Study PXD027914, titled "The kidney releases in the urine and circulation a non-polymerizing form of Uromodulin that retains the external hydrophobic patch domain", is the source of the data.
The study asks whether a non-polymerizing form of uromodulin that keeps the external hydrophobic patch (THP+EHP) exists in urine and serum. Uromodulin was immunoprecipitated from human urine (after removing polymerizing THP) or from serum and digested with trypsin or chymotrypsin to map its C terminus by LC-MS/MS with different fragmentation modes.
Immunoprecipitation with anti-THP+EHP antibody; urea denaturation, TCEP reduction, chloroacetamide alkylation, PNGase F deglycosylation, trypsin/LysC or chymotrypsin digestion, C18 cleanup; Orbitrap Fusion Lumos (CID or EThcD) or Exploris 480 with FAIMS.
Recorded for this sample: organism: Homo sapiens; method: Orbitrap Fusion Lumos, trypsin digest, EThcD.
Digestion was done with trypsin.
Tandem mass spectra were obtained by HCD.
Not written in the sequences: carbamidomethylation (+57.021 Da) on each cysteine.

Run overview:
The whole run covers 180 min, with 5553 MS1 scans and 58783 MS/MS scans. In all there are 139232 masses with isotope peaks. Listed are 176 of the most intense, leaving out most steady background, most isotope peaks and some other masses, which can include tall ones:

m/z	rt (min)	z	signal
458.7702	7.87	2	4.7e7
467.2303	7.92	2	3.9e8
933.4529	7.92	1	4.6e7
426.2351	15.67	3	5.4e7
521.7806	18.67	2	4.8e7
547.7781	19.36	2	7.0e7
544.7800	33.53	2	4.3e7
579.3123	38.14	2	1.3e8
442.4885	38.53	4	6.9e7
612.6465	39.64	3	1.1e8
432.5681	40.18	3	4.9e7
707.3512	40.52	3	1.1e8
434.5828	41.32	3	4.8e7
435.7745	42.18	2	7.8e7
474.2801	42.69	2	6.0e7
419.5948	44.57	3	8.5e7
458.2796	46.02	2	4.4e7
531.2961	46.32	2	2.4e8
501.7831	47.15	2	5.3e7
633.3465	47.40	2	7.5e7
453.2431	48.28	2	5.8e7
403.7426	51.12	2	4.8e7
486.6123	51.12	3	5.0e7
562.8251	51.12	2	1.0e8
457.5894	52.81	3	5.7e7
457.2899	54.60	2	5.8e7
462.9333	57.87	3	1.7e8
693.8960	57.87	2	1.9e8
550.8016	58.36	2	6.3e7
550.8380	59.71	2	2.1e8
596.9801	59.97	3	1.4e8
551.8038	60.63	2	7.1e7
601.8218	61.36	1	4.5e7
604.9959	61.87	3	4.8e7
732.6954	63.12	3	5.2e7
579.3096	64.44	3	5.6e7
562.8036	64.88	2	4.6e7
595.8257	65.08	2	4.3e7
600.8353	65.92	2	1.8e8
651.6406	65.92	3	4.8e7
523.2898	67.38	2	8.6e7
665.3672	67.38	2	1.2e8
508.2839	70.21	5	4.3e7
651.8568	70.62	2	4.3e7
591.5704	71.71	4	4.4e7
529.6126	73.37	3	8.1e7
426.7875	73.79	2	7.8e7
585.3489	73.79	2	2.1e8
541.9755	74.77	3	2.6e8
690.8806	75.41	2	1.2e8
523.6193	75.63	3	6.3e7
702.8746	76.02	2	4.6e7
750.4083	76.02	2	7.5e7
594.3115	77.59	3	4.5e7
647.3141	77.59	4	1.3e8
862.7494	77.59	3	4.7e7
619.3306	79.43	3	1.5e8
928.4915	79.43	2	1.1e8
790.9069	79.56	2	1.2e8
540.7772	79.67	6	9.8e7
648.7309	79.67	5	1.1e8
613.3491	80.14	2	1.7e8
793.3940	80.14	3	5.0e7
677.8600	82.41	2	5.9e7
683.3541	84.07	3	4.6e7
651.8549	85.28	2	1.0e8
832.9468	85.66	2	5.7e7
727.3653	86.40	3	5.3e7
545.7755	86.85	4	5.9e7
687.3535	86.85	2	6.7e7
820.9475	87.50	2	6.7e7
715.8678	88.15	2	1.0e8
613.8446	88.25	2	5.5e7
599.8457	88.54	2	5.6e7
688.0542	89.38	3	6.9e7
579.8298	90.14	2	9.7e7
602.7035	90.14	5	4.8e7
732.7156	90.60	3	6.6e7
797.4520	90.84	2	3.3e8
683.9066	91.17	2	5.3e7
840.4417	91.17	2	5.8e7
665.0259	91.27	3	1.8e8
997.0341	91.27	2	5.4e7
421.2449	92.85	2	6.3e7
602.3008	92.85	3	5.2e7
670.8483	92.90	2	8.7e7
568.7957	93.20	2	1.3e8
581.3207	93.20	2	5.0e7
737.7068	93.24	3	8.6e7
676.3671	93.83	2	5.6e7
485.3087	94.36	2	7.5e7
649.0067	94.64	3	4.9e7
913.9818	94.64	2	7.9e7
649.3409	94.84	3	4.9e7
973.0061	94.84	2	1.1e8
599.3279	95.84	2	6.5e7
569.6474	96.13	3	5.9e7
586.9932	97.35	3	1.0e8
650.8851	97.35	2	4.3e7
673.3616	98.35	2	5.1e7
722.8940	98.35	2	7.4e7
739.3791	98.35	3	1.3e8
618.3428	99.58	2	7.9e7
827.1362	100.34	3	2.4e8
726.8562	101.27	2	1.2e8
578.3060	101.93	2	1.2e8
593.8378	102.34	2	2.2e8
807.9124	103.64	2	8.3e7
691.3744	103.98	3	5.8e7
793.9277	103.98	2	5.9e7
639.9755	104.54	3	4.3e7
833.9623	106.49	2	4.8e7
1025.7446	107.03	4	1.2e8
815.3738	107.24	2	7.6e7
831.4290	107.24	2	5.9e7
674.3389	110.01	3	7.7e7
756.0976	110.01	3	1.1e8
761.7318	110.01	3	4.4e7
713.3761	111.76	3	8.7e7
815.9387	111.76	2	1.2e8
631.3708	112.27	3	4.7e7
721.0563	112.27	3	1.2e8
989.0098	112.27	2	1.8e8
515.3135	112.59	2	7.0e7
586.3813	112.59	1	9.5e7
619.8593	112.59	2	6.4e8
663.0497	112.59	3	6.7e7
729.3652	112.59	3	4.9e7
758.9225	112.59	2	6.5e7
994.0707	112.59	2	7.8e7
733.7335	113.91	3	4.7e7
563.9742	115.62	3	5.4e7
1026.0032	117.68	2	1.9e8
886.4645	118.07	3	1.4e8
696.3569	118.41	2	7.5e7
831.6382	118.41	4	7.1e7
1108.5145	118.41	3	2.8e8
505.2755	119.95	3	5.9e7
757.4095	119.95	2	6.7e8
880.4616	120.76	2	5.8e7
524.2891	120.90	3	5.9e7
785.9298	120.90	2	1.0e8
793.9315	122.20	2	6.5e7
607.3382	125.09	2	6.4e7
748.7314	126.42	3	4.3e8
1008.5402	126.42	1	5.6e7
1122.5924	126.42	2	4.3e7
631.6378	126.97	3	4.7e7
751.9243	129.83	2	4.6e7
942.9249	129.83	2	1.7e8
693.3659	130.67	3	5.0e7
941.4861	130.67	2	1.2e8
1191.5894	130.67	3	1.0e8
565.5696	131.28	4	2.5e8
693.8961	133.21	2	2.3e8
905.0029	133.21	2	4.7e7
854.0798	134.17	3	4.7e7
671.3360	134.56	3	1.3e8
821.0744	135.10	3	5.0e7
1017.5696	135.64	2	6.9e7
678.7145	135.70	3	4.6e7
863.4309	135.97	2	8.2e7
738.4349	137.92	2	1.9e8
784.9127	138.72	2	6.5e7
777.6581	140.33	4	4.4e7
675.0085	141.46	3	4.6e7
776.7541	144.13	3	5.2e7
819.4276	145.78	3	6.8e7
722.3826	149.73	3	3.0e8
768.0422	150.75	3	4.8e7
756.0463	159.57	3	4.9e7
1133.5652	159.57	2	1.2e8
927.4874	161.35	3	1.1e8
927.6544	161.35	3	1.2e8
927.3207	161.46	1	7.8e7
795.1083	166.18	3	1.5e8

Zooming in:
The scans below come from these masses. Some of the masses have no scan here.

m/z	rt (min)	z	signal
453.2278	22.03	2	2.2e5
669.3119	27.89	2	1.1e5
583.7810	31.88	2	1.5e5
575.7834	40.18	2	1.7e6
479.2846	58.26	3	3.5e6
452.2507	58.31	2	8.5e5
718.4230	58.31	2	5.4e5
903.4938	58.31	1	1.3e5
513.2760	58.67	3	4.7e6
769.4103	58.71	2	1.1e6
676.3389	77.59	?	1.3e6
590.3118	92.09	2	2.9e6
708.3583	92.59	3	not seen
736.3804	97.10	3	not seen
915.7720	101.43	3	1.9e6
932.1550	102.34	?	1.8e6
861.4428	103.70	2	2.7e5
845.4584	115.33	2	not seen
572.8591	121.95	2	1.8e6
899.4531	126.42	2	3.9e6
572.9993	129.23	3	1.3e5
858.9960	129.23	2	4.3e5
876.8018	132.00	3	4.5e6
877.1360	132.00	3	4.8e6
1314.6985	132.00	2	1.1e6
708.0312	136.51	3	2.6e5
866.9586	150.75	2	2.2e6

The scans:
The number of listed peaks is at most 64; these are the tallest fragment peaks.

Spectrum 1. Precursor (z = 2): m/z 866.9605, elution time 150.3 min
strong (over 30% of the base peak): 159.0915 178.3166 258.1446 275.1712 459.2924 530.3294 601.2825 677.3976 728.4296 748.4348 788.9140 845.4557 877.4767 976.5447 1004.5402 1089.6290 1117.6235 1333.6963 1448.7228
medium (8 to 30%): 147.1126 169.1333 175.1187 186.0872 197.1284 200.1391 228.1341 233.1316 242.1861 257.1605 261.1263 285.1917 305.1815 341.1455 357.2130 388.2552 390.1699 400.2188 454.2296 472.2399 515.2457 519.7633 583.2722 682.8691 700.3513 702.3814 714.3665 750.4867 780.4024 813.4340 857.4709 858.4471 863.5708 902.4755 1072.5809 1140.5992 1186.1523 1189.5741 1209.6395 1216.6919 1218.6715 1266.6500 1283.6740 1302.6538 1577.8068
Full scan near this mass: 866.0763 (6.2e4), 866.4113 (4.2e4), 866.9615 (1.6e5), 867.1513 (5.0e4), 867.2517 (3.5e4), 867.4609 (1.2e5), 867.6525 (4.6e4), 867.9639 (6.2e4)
Proposed peptides: {"(carb)-LKDDELVEAFAALQK": "80%", "LK(carb)DDELVEAFAALQK": "5%"}
The peaks do not settle the modification site.
Assigned peaks for the leading candidate: 147.11 (y1), 257.16 (y2-18), 258.14 (y2-17), 275.17 (y2), 285.19 (b2), 388.26 (y3), 400.22 (b3), 459.29 (y4), 515.25 (b4), 519.76 (b9-18^2), 530.33 (y5), 677.40 (y6), 748.43 (y7), 780.40 (y14-17^2), 788.91 (y14^2), 858.45 (p-17^2), 877.48 (y8), 976.54 (y9), 1089.63 (y10), 1218.67 (y11), 1333.70 (y12), 1448.72 (y13)

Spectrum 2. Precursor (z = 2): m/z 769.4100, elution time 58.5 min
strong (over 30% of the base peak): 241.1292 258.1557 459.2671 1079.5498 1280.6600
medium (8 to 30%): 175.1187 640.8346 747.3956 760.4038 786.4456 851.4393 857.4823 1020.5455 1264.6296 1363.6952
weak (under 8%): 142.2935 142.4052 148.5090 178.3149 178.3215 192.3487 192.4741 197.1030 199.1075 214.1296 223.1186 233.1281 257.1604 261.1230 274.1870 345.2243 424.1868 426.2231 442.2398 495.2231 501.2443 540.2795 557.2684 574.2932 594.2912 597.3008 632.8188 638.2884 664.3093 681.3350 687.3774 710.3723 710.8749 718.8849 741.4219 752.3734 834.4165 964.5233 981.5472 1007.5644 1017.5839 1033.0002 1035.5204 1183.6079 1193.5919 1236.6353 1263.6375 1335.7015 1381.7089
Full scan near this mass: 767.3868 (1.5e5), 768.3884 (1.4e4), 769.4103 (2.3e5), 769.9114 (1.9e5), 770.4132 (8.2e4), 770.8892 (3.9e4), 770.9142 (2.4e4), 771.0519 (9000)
Proposed peptides: {"TRPYYAVIDNAVR": "99%"}
Assigned peaks: 175.12 (y1), 233.13 (internal-PY-28), 241.13 (b2-17), 257.16 (y2-17), 258.16 (b2), 261.12 (internal-PY), 274.19 (y2), 345.22 (y3), 424.19 (internal-PYY), 426.22 (b7^2), 442.24 (y4-17), 459.27 (y4), 495.22 (internal-PYYA), 501.24 (b4-17), 540.28 (b9^2), 557.27 (y5-17), 574.29 (y5), 594.29 (internal-PYYAV), 597.30 (b10^2), 632.82 (b11^2), 640.83 (y11^2), 664.31 (b5-17), 681.34 (b5), 687.38 (y6), 710.37 (y12-17^2), 710.87 (y12-17^2 13C), 718.88 (y12^2), 752.37 (b6), 760.40 (p-18^2), 786.45 (y7), 834.42 (b7-17), 851.44 (b7), 857.48 (y8), 964.52 (b8), 1020.55 (y9), 1079.55 (b9), 1183.61 (y10), 1193.59 (b10), 1236.64 (a11), 1263.64 (y11-17), 1264.63 (b11), 1280.66 (y11), 1335.70 (a12), 1363.70 (b12)

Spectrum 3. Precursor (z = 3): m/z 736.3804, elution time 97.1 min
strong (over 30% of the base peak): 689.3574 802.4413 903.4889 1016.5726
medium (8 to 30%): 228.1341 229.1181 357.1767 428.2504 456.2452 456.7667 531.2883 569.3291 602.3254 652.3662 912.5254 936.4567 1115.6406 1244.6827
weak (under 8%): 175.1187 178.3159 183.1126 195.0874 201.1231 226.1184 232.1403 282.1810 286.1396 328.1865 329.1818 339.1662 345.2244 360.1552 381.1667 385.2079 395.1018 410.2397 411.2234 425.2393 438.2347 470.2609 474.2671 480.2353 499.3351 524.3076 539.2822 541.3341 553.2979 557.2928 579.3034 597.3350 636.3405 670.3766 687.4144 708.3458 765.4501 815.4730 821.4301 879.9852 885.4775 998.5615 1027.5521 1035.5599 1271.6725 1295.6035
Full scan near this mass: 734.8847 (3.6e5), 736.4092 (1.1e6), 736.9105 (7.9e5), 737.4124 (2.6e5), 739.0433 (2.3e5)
Proposed peptides: {"HGWVVEIDPFDPQSTPVKR": "99%"}
Assigned peaks: 175.12 (y1), 195.09 (b2), 381.17 (b3), 456.77 (y8^2), 480.24 (b4), 499.34 (y4), 579.30 (b5), 636.34 (y11^2), 687.41 (y6), 708.35 (b6), 815.47 (y7), 821.43 (b7), 912.53 (y8), 936.46 (b8), 1027.55 (y9), 1271.67 (y11), 1295.60 (b11)

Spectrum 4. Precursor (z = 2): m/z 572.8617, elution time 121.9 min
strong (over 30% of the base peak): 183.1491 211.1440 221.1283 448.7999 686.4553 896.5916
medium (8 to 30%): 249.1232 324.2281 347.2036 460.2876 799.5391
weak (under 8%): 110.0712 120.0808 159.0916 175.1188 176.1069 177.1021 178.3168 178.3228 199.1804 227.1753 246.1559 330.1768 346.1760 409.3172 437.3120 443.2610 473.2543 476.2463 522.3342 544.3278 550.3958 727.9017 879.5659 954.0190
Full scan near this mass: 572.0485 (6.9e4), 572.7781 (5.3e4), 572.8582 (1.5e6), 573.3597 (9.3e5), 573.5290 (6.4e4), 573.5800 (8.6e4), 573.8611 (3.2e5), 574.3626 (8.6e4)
Proposed peptides: {"TFPILILTAR": "90%"}
Assigned peaks: 120.08 (imm(F)), 175.12 (y1), 183.15 (internal-PI-28), 199.18 (internal-IL-28), 211.14 (internal-PI), 221.13 (a2), 227.18 (internal-IL), 246.16 (y2), 249.12 (b2), 324.23 (internal-PIL), 330.18 (y3-17), 346.18 (b3), 347.20 (y3), 437.31 (internal-PILI), 443.26 (y4-17), 448.80 (y8^2), 460.29 (y4), 522.33 (y9^2), 550.40 (internal-PILIL), 686.46 (y6), 799.54 (y7), 879.57 (y8-17), 896.59 (y8)

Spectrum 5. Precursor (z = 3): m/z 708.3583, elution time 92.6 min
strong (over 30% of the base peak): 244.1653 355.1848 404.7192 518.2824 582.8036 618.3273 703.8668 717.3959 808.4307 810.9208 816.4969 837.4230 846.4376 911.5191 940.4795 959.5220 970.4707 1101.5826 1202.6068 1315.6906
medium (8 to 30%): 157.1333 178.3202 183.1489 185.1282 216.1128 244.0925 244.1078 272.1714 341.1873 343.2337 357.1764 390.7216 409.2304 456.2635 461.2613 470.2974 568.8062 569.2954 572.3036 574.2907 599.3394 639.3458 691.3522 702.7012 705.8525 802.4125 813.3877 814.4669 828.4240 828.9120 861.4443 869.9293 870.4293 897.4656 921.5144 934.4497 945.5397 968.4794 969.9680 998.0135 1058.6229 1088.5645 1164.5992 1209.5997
Proposed peptides: {"GWSATPIANGSLGHDIHHPR": "85%"}
Assigned peaks: 216.11 (a2), 244.11 (b2), 272.17 (y2), 409.23 (y3), 705.85 (y13^2), 802.41 (y15-17^2), 810.92 (y15^2), 861.44 (y16^2), 940.48 (y18^2), 968.48 (y8)

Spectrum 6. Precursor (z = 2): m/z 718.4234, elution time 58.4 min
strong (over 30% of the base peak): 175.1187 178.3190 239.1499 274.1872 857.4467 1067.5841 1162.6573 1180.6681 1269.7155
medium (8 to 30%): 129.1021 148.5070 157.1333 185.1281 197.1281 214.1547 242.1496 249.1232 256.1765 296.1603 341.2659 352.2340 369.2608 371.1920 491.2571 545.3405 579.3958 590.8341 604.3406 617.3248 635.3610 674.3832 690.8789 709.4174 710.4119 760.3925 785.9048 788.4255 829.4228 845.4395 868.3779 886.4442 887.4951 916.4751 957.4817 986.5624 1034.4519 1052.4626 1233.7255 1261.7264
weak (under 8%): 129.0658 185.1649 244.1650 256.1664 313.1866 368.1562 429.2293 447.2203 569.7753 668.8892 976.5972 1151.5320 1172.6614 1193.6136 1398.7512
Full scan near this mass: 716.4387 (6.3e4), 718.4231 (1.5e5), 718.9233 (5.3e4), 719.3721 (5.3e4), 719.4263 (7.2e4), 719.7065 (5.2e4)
Proposed peptides: {"VRLPLPTAQGEVR": "99%"}
Assigned peaks: 175.12 (y1), 239.15 (b2-17), 256.18 (b2), 274.19 (y2), 341.27 (a3), 352.23 (b3-17), 369.26 (b3), 429.23 (y8^2), 579.40 (b5), 590.83 (y11^2), 668.89 (y12^2), 709.42 (p-18^2), 760.39 (y7), 857.45 (y8), 976.60 (b9), 1067.58 (y10), 1162.66 (b11), 1180.67 (y11), 1233.73 (a12), 1261.73 (b12)

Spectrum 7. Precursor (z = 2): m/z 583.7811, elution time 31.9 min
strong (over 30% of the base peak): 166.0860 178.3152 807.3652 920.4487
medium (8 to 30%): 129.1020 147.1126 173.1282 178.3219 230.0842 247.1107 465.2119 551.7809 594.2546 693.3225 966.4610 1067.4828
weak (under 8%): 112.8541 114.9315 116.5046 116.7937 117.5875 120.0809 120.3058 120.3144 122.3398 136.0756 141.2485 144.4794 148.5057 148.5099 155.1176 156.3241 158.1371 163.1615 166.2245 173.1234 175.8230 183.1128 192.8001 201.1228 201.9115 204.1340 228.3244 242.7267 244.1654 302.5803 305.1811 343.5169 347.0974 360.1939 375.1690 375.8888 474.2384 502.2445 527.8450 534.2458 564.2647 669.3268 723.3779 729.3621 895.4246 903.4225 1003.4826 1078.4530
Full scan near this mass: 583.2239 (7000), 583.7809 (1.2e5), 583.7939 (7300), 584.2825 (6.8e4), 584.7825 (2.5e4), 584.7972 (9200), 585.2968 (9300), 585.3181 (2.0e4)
Proposed peptides: {"VM(ox)LNVECTGK": "99%"}
Assigned peaks: 129.10 (y1-18), 147.11 (y1), 183.11 (b2-64), 204.13 (y2), 247.11 (b2), 305.18 (y3), 360.19 (b3), 375.17 (internal-M(ox)LN), 465.21 (y4), 474.24 (b4), 502.24 (y9-64^2), 534.25 (y9^2), 551.78 (p-64^2), 594.25 (y5), 693.32 (y6), 807.37 (y7), 903.42 (y8-17), 920.45 (y8), 1003.48 (y9-64), 1067.48 (y9)

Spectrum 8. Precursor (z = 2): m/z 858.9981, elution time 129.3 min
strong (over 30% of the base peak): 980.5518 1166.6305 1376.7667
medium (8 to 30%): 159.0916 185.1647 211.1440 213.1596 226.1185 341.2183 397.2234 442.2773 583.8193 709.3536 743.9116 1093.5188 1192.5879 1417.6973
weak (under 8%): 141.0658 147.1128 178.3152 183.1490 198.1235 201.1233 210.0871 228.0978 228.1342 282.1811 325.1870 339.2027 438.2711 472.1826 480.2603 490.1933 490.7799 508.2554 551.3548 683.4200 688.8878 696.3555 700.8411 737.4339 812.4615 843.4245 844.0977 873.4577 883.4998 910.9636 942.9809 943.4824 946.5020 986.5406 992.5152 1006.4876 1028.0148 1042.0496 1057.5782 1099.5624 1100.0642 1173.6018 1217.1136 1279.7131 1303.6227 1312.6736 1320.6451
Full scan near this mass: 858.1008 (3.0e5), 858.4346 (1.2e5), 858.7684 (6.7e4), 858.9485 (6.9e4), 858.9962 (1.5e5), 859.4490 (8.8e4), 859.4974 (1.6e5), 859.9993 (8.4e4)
Proposed peptides: {"LVQPIWPAEQLPGLR": "99%"}
Assigned peaks: 159.09 (imm(W)), 183.15 (internal-PI-28), 185.16 (a2), 198.12 (internal-QP-28), 211.14 (internal-PI), 213.16 (b2), 226.12 (internal-QP), 228.13 (internal-VQ), 325.19 (internal-VQP), 339.20 (internal-QPI), 341.22 (b3), 397.22 (internal-PIW), 438.27 (b4), 442.28 (y4), 490.78 (y9^2), 551.35 (b5), 583.82 (y10^2), 683.42 (y6), 688.89 (y12^2), 737.43 (b6), 743.91 (y13-18^2), 812.46 (y7), 883.50 (y8), 980.55 (y9), 1166.63 (y10), 1279.71 (y11), 1376.77 (y12)
Probable co-eluting peptide: LSVPQVSYFADSLYK (2+, m/z 858.95): 147.11 (y1), 201.12 (b2), 696.36 (y6), 843.42 (y7), 1006.49 (y8), 1093.52 (y9), 1192.59 (y10), 1320.65 (y11), 1417.70 (y12)

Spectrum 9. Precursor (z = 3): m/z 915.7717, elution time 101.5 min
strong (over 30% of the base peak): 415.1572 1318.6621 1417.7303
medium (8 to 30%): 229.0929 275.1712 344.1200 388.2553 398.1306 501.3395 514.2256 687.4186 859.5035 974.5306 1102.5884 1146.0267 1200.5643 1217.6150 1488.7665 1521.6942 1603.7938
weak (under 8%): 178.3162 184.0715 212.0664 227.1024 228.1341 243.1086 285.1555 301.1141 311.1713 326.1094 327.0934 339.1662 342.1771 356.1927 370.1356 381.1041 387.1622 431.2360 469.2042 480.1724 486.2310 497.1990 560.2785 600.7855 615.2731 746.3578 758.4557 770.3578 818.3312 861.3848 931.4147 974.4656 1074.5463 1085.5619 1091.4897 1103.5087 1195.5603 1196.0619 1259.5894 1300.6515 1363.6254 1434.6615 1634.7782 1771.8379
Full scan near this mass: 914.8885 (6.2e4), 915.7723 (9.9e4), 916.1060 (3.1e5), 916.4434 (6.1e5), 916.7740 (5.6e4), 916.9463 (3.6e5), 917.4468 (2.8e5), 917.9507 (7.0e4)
Proposed peptides: {"INGAVGNYNAHLSAYPEIDWEANAR": "99%"}
Assigned peaks: 228.13 (b2), 285.16 (b3), 339.17 (b4-17), 356.19 (b4), 431.24 (y4), 560.28 (y5), 600.79 (y10^2), 746.36 (y6), 861.38 (y7), 974.47 (b10), 1103.51 (y9), 1146.03 (y20^2), 1195.56 (y21^2), 1196.06 (y21^2 13C), 1200.56 (y10), 1259.59 (y23^2), 1363.63 (y11), 1434.66 (y12), 1521.69 (y13), 1634.78 (y14), 1771.84 (b17)
Probable co-eluting peptide: NNDAVTDQDTAWLLGAK (2+, m/z 916.44): 229.09 (b2), 275.17 (y3), 344.12 (b3), 388.26 (y4), 415.16 (b4), 501.34 (y5), 514.23 (b5), 615.27 (b6), 687.42 (y6), 758.46 (y7), 859.50 (y8), 974.53 (y9), 1102.59 (y10), 1217.62 (y11), 1318.66 (y12), 1417.73 (y13), 1488.77 (y14), 1603.79 (y15)

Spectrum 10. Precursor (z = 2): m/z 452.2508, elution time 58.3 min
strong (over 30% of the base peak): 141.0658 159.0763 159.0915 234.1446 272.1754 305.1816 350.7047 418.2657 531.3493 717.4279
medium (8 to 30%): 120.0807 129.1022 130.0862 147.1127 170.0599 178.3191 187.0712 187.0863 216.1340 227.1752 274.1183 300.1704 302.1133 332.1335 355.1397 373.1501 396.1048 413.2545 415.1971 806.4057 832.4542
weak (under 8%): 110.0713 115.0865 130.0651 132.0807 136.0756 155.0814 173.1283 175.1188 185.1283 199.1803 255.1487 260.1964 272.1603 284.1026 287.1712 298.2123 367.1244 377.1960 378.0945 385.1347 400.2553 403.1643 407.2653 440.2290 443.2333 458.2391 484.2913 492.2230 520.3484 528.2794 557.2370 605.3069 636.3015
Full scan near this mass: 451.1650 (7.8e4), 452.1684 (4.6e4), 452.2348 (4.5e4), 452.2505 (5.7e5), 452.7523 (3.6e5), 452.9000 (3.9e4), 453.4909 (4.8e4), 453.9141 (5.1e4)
Proposed peptides: {"ADWILASK": "99%"}
Assigned peaks: 129.10 (y1-18), 130.09 (y1-17), 147.11 (y1), 159.08 (a2), 159.09 (imm(W)), 185.13 (internal-LA), 187.07 (b2), 199.18 (internal-IL-28), 216.13 (y2-18), 227.18 (internal-IL), 234.14 (y2), 272.16 (internal-LAS), 272.18 (internal-WI-28), 274.12 (internal-DW-28), 287.17 (y3-18), 298.21 (internal-ILA), 300.17 (internal-WI), 302.11 (internal-DW), 305.18 (y3), 350.70 (y6-17^2), 355.14 (b3-18), 373.15 (b3), 400.26 (y4-18), 413.25 (internal-WIL), 415.20 (internal-DWI), 418.27 (y4), 484.29 (internal-WILA), 528.28 (internal-DWIL), 531.35 (y5), 717.43 (y6), 832.45 (y7)

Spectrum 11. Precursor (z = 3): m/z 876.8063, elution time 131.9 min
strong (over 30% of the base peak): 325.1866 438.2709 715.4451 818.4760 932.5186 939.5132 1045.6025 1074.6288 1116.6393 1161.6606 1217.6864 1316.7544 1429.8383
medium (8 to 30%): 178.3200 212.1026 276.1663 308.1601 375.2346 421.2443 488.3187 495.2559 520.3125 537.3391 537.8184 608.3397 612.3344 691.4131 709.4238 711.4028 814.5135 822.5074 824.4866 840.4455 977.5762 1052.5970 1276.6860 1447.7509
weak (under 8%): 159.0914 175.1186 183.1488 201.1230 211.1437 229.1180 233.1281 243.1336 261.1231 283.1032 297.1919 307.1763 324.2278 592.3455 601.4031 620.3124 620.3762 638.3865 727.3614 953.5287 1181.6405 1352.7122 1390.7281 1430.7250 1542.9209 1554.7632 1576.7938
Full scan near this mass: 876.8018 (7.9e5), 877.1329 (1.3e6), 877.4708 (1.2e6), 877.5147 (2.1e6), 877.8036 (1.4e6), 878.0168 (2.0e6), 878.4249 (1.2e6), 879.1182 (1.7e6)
Proposed peptides: {"LDPSKDALVIEGNDSPYVNILVTR": "90%"}
Assigned peaks: 175.12 (y1), 201.12 (a2), 229.12 (b2), 276.17 (y2), 308.16 (b3-18), 375.23 (y3), 488.32 (y4), 537.82 (y9^2), 601.40 (y5), 612.33 (internal-PSKDAL), 715.45 (y6), 727.36 (b7), 814.51 (y7), 840.45 (b8), 939.51 (b9), 977.58 (y8), 1052.60 (b10), 1074.63 (y9), 1161.66 (y10), 1181.64 (b11), 1276.69 (y11), 1352.71 (b13), 1390.73 (y12), 1430.73 (y13-17), 1447.75 (y13), 1554.76 (b15), 1576.79 (y14)

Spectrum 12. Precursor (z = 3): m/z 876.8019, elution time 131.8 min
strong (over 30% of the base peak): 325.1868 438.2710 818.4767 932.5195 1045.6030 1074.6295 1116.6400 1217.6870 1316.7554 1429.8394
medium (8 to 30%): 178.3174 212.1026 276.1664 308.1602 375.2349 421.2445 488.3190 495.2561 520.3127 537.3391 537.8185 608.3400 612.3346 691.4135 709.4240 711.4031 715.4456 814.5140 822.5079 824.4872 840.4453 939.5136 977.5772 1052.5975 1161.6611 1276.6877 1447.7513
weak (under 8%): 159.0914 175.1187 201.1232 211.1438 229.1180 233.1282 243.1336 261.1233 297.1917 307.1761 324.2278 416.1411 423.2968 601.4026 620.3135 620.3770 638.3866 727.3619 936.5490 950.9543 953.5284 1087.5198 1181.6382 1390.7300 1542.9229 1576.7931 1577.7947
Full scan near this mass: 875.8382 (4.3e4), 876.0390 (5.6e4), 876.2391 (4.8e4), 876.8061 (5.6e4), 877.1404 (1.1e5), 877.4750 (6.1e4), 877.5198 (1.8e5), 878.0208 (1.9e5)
Same precursor as scan 11 and at about the same time. Recurring here: that scan's y8, y9, y9^2, y10, y11, y12, y13 and y14.
Proposed peptides: {"LDPSKDALVIEGNDSPYVNILVTR": "99%"}
Assigned peaks: 175.12 (y1), 201.12 (a2), 229.12 (b2), 276.17 (y2), 308.16 (b3-18), 375.23 (y3), 416.14 (internal-EGND), 488.32 (y4), 537.82 (y9^2), 601.40 (y5), 612.33 (internal-PSKDAL), 715.45 (y6), 727.36 (b7), 814.51 (y7), 840.45 (b8), 939.51 (b9), 977.58 (y8), 1052.60 (b10), 1074.63 (y9), 1161.66 (y10), 1181.64 (b11), 1276.69 (y11), 1390.73 (y12), 1447.75 (y13), 1576.79 (y14), 1577.79 (y14 13C)

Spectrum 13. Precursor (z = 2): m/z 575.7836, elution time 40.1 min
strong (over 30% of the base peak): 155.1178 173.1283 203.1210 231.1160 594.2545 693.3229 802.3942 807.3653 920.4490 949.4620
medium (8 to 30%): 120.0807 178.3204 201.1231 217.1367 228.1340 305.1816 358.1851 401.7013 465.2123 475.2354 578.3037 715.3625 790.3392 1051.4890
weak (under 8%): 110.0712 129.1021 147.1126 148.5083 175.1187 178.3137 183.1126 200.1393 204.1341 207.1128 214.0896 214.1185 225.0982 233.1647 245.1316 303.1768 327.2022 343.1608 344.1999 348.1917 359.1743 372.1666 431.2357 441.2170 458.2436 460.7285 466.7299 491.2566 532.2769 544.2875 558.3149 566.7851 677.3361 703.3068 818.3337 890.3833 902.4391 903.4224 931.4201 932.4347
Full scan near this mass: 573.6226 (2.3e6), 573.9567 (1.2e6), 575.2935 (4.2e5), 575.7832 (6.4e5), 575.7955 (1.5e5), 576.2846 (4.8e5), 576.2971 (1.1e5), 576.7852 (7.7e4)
Compared with scan 7, this peptide measures about 16.00 Da lighter. Shared peaks include scan 7's y1, y2, y3, y4, y5, y6, y7 and y8. Shifted by that mass: scan 7's b2 to 231.12, b3 to 344.20, b4 to 458.24, y9 to 1051.49.
Proposed peptides: {"VMLNVECTGK": "99%"}
Assigned peaks: 129.10 (y1-18), 147.11 (y1), 200.14 (internal-LN-28), 203.12 (a2), 204.13 (y2), 214.12 (internal-NV), 217.14 (internal-ML-28), 228.13 (internal-LN), 231.12 (b2), 245.13 (internal-ML), 305.18 (y3), 327.20 (internal-LNV), 343.16 (internal-NVE), 344.20 (b3), 359.17 (internal-MLN), 441.22 (b4-17), 458.24 (b4), 460.73 (y8^2), 465.21 (y4), 594.25 (y5), 693.32 (y6), 790.34 (y7-17), 807.37 (y7), 902.44 (y8-18), 903.42 (y8-17), 920.45 (y8), 1051.49 (y9)

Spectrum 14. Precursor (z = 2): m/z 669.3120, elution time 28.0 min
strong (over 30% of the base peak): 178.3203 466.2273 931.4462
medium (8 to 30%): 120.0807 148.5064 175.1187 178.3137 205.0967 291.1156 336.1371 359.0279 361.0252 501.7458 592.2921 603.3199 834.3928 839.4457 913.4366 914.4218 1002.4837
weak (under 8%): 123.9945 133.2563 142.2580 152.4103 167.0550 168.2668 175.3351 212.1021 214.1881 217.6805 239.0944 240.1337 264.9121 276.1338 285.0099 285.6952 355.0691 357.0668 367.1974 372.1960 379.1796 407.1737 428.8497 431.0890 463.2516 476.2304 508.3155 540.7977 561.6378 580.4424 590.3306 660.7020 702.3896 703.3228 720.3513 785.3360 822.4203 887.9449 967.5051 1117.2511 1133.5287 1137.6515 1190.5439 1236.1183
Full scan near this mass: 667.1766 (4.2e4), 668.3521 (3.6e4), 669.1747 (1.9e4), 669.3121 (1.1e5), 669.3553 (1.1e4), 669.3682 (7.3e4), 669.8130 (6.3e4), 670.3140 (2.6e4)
Proposed peptides: {"FGMAPNQETNTK": "99%"}
Assigned peaks: 120.08 (imm(F)), 205.10 (b2), 212.10 (internal-PN), 336.14 (b3), 379.18 (a4), 407.17 (b4), 463.25 (y4), 466.23 (y8^2), 501.75 (y9^2), 592.29 (y5), 703.32 (y6-17), 720.35 (y6), 834.39 (y7), 913.44 (y8-18), 914.42 (y8-17), 931.45 (y8), 1002.48 (y9), 1133.53 (y10), 1190.54 (y11)

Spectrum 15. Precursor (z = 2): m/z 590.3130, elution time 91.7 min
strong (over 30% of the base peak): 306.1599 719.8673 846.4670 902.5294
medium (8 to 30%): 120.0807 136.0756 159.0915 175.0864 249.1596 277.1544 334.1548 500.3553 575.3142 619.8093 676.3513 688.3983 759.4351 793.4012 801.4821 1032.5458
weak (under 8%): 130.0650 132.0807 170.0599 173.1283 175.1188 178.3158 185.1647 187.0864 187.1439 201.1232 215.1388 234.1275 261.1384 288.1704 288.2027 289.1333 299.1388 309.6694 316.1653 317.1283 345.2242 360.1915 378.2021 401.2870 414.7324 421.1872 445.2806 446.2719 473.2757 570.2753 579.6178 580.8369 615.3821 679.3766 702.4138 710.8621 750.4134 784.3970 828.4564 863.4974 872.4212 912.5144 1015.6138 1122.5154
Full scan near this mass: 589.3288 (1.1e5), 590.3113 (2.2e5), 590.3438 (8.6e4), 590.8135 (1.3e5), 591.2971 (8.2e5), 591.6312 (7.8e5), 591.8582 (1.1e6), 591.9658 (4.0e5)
Proposed peptides: {"FWSGSDVLLR": "99%"}
Assigned peaks: 120.08 (imm(F)), 159.09 (imm(W)), 175.12 (y1), 288.20 (y2), 306.16 (a2), 334.15 (b2), 401.29 (y3), 414.73 (y8-18^2), 421.19 (b3), 500.36 (y4), 615.38 (y5), 702.41 (y6), 759.44 (y7), 828.46 (y8-18), 846.47 (y8), 1032.55 (y9)
Probable co-eluting peptide: YLTLIETGLR (2+, m/z 589.84): 277.15 (b2), 345.22 (y3), 378.20 (b3), 446.27 (y4), 575.31 (y5), 688.40 (y6), 801.48 (y7), 902.53 (y8), 1015.61 (y9)

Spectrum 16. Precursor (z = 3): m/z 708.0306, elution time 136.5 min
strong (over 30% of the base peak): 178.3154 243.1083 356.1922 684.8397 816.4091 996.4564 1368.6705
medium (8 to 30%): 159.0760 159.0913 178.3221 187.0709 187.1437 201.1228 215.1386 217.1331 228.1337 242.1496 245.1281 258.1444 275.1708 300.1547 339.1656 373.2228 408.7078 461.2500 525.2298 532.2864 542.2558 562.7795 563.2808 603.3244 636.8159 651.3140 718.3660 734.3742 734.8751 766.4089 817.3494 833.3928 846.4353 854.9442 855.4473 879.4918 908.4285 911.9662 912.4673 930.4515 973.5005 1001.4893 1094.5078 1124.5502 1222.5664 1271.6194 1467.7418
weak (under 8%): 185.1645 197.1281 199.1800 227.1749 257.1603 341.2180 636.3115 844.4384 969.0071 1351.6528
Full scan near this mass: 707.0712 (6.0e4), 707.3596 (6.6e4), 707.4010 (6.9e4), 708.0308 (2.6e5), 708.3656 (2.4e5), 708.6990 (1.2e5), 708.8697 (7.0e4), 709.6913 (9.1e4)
Proposed peptides: {"ADLNQLVPFKYDWAWQK": "99%"}
Assigned peaks: 159.08 (a2), 159.09 (imm(W)), 187.07 (b2), 197.13 (internal-VP), 217.13 (internal-PF-28), 228.13 (internal-LN), 242.15 (internal-QL), 243.11 (internal-NQ), 245.13 (internal-PF), 257.16 (y2-18), 258.14 (y2-17), 275.17 (y2), 300.15 (b3), 341.22 (internal-QLV), 356.19 (internal-LNQ), 373.22 (internal-PFK), 461.25 (y3), 525.23 (b5-17), 532.29 (y4), 542.26 (b5), 562.78 (y8^2), 563.28 (y8^2 13C), 636.31 (y9^2), 636.82 (y9^2 13C), 651.31 (internal-PFKYD), 684.84 (y10^2), 718.37 (y5), 734.37 (y11^2), 734.88 (y11^2 13C), 833.39 (y6), 846.44 (y13-17^2), 854.94 (y13^2), 855.45 (y13^2 13C), 911.97 (y14^2), 912.47 (y14^2 13C), 996.46 (y7), 1124.55 (y8), 1271.62 (y9), 1351.65 (y10-17), 1368.67 (y10), 1467.74 (y11)

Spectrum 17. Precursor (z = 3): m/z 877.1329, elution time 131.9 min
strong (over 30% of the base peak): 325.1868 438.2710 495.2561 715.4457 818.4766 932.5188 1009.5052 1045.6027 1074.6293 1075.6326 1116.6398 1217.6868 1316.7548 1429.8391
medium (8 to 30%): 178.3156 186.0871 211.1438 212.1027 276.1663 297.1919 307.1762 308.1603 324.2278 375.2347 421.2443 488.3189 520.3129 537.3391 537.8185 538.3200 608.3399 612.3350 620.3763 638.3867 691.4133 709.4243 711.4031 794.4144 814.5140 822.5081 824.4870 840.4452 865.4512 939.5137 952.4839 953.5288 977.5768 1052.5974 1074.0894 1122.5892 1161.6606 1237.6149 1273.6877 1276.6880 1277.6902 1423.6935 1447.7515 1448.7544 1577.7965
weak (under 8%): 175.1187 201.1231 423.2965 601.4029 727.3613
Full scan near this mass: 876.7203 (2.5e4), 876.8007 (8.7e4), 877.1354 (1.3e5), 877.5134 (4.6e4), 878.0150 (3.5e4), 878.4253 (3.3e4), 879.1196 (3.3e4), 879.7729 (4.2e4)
Proposed peptides: {"LDPSKDALVIEGNDSPYVNILVTR via the M+1 peak": "75%", "LDPSKDALVIEGN(deam)DSPYVNILVTR": "10%"}
Either deamidation, or the instrument picked a heavier isotope.
Assigned peaks for the leading candidate: 175.12 (y1), 201.12 (a2), 276.17 (y2), 308.16 (b3-18), 375.23 (y3), 488.32 (y4), 537.82 (y9^2), 538.32 (y9^2 13C), 601.40 (y5), 612.34 (internal-PSKDAL), 715.45 (y6), 727.36 (b7), 814.51 (y7), 840.45 (b8), 939.51 (b9), 977.58 (y8), 1052.60 (b10), 1074.63 (y9), 1075.63 (y9 13C), 1161.66 (y10), 1276.69 (y11), 1277.69 (y11 13C), 1447.75 (y13), 1448.75 (y13 13C)

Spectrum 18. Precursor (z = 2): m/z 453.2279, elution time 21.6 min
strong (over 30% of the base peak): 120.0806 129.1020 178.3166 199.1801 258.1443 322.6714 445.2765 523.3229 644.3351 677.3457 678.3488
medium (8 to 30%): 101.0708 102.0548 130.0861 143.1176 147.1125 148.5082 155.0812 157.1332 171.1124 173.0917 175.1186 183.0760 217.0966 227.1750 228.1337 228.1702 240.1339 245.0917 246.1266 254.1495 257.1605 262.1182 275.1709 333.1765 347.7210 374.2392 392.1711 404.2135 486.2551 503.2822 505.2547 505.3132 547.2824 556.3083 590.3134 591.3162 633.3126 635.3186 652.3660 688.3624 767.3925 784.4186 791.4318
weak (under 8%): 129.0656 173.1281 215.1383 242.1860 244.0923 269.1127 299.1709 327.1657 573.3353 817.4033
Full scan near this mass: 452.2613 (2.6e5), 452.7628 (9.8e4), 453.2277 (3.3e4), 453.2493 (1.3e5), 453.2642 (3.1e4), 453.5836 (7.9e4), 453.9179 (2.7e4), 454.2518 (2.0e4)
Proposed peptides: {"FNPGEVSR": "90%"}
Assigned peaks: 102.05 (imm(E)), 120.08 (imm(F)), 175.12 (y1), 245.09 (b2-17), 262.12 (b2), 322.67 (y6^2), 547.28 (y5), 644.34 (y6)
Probable co-eluting peptide: LLSSVAGEK (2+, m/z 452.26): 147.11 (y1), 227.18 (b2), 333.18 (y3), 404.21 (y4), 503.28 (y5), 590.31 (y6), 677.35 (y7)

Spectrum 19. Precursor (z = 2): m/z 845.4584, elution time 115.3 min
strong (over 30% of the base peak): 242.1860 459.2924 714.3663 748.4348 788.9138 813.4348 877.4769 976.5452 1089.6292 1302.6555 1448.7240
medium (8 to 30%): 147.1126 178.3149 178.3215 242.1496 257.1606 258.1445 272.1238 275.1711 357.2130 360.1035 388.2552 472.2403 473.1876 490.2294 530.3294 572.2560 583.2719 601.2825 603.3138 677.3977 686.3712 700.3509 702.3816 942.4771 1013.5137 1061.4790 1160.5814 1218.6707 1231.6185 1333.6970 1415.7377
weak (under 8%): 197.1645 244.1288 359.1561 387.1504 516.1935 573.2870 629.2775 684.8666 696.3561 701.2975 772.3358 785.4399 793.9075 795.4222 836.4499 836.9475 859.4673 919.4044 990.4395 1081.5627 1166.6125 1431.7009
Proposed peptides: {"LKDDELVEAFAALQK": "99%"}
Assigned peaks: 147.11 (y1), 242.15 (internal-LQ), 242.19 (b2), 244.13 (internal-KD), 257.16 (y2-18), 258.14 (y2-17), 275.17 (y2), 357.21 (b3), 359.16 (internal-KDD), 360.10 (internal-DDE), 388.26 (y3), 459.29 (y4), 472.24 (b4), 473.19 (internal-DDEL), 530.33 (y5), 573.29 (a5), 583.27 (b5-18), 601.28 (b5), 677.40 (y6), 686.37 (a6), 696.36 (b6-18), 714.37 (b6), 748.43 (y7), 785.44 (a7), 788.91 (y14^2), 795.42 (b7-18), 813.43 (b7), 836.45 (p-18^2), 836.95 (p-17^2), 859.47 (y8-18), 877.48 (y8), 942.48 (b8), 976.55 (y9), 1013.51 (b9), 1089.63 (y10), 1160.58 (b10), 1218.67 (y11), 1231.62 (b11), 1302.66 (b12), 1333.70 (y12), 1415.74 (b13), 1431.70 (y13-17), 1448.72 (y13)

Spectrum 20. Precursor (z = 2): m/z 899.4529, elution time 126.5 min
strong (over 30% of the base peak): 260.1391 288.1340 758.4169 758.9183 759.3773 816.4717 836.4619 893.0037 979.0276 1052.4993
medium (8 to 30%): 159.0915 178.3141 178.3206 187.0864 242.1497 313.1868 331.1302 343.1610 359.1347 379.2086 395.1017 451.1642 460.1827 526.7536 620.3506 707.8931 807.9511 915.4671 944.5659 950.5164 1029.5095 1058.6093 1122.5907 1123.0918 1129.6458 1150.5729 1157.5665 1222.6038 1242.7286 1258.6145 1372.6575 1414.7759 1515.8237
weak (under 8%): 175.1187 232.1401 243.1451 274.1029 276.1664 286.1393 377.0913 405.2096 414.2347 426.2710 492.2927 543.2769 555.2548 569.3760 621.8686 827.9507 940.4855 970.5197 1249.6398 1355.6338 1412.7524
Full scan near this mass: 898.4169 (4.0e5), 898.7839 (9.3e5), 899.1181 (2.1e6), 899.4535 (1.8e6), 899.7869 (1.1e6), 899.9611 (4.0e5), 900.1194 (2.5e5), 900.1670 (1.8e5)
Proposed peptides: no reliable match

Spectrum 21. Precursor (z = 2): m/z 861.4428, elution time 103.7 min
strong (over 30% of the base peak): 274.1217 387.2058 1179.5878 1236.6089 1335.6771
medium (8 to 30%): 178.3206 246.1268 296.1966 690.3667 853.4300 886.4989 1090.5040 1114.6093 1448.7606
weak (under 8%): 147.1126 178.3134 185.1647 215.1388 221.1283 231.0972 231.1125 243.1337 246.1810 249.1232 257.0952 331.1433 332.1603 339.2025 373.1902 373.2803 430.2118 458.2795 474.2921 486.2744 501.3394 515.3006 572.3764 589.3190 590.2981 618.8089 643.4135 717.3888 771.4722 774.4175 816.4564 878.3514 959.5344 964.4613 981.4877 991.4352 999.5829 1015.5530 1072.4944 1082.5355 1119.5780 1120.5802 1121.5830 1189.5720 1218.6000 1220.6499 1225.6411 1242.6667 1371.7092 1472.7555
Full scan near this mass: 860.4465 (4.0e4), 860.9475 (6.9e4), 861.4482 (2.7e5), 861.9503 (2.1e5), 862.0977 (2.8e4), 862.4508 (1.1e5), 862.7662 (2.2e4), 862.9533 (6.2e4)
Proposed peptides: {"LCIVGPTQYTDDLVK": "99%"}
Assigned peaks: 147.11 (y1), 246.13 (a2), 246.18 (y2), 274.12 (b2), 373.19 (internal-CIV), 387.21 (b3), 430.21 (internal-CIVG), 458.28 (a4), 474.29 (y4), 486.27 (b4), 589.32 (y5), 590.30 (y10^2), 618.81 (y11^2), 690.37 (y6), 853.43 (y7), 964.46 (y8-17), 981.49 (y8), 1082.54 (y9), 1179.59 (y10), 1218.60 (y11-18), 1236.61 (y11), 1335.68 (y12), 1448.76 (y13)
Probable co-eluting peptide: FTTEQDIDQAAQLIK (2+, m/z 860.94): 249.12 (b2), 373.28 (y3), 501.34 (y4), 572.38 (y5), 643.41 (y6), 771.47 (y7), 886.50 (y8), 999.58 (y9), 1114.61 (y10), 1242.67 (y11), 1371.71 (y12), 1472.76 (y13)

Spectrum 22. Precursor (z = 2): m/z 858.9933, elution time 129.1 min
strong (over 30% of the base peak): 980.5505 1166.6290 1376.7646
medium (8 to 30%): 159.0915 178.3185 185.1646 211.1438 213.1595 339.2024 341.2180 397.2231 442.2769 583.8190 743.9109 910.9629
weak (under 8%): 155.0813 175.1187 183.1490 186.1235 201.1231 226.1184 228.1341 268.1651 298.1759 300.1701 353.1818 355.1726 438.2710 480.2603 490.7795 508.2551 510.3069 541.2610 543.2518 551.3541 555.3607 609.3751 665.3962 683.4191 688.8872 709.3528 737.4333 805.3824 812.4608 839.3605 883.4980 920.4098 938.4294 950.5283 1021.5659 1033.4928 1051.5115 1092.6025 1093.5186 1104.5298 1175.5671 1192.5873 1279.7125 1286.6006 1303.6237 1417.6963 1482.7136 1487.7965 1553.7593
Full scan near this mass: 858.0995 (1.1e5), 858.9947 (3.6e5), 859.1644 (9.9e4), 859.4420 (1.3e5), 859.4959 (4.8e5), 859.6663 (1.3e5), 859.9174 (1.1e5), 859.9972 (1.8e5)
Same precursor as scan 8 and at about the same time. Shared peaks include that scan's y8, y9, y9^2, y10, y10^2, y11, y12 and y12^2.
Proposed peptides: {"LVQPIWPAEQLPGLR": "99%"}
Assigned peaks: 155.08 (internal-PG), 159.09 (imm(W)), 175.12 (y1), 183.15 (internal-PI-28), 185.16 (a2), 211.14 (internal-PI), 213.16 (b2), 226.12 (internal-QP), 228.13 (internal-VQ), 268.17 (internal-LPG), 300.17 (internal-IW), 339.20 (internal-QPI), 341.22 (b3), 397.22 (internal-PIW), 438.27 (b4), 442.28 (y4), 490.78 (y9^2), 551.35 (b5), 555.36 (y5), 583.82 (y10^2), 683.42 (y6), 688.89 (y12^2), 737.43 (b6), 743.91 (y13-18^2), 812.46 (y7), 883.50 (y8), 980.55 (y9), 1166.63 (y10), 1279.71 (y11), 1376.76 (y12), 1487.80 (y13-17)

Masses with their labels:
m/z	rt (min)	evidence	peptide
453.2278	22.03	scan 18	FNPGEVSR
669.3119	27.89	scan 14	FGMAPNQETNTK
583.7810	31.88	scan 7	VM(ox)LNVECTGK
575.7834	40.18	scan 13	VMLNVECTGK
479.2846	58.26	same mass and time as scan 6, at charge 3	VRLPLPTAQGEVR
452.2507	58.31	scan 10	ADWILASK
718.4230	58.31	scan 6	VRLPLPTAQGEVR
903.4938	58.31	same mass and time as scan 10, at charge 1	ADWILASK
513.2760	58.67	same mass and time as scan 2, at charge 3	TRPYYAVIDNAVR
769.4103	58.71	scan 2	TRPYYAVIDNAVR
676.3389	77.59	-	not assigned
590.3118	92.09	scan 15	FWSGSDVLLR
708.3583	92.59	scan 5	GWSATPIANGSLGHDIHHPR
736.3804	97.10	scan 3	HGWVVEIDPFDPQSTPVKR
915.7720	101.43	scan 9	INGAVGNYNAHLSAYPEIDWEANAR
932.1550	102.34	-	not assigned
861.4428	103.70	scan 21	LCIVGPTQYTDDLVK
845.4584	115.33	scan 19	LKDDELVEAFAALQK
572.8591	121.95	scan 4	TFPILILTAR
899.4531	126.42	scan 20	not assigned
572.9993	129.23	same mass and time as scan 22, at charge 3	LVQPIWPAEQLPGLR
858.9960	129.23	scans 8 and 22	LVQPIWPAEQLPGLR
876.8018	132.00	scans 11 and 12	LDPSKDALVIEGNDSPYVNILVTR
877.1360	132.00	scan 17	LDPSKDALVIEGNDSPYVNILVTR via the M+1 peak (uncertain)
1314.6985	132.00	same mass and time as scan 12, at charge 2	LDPSKDALVIEGNDSPYVNILVTR
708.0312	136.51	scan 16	ADLNQLVPFKYDWAWQK
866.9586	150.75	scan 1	(carb)-LKDDELVEAFAALQK (site uncertain)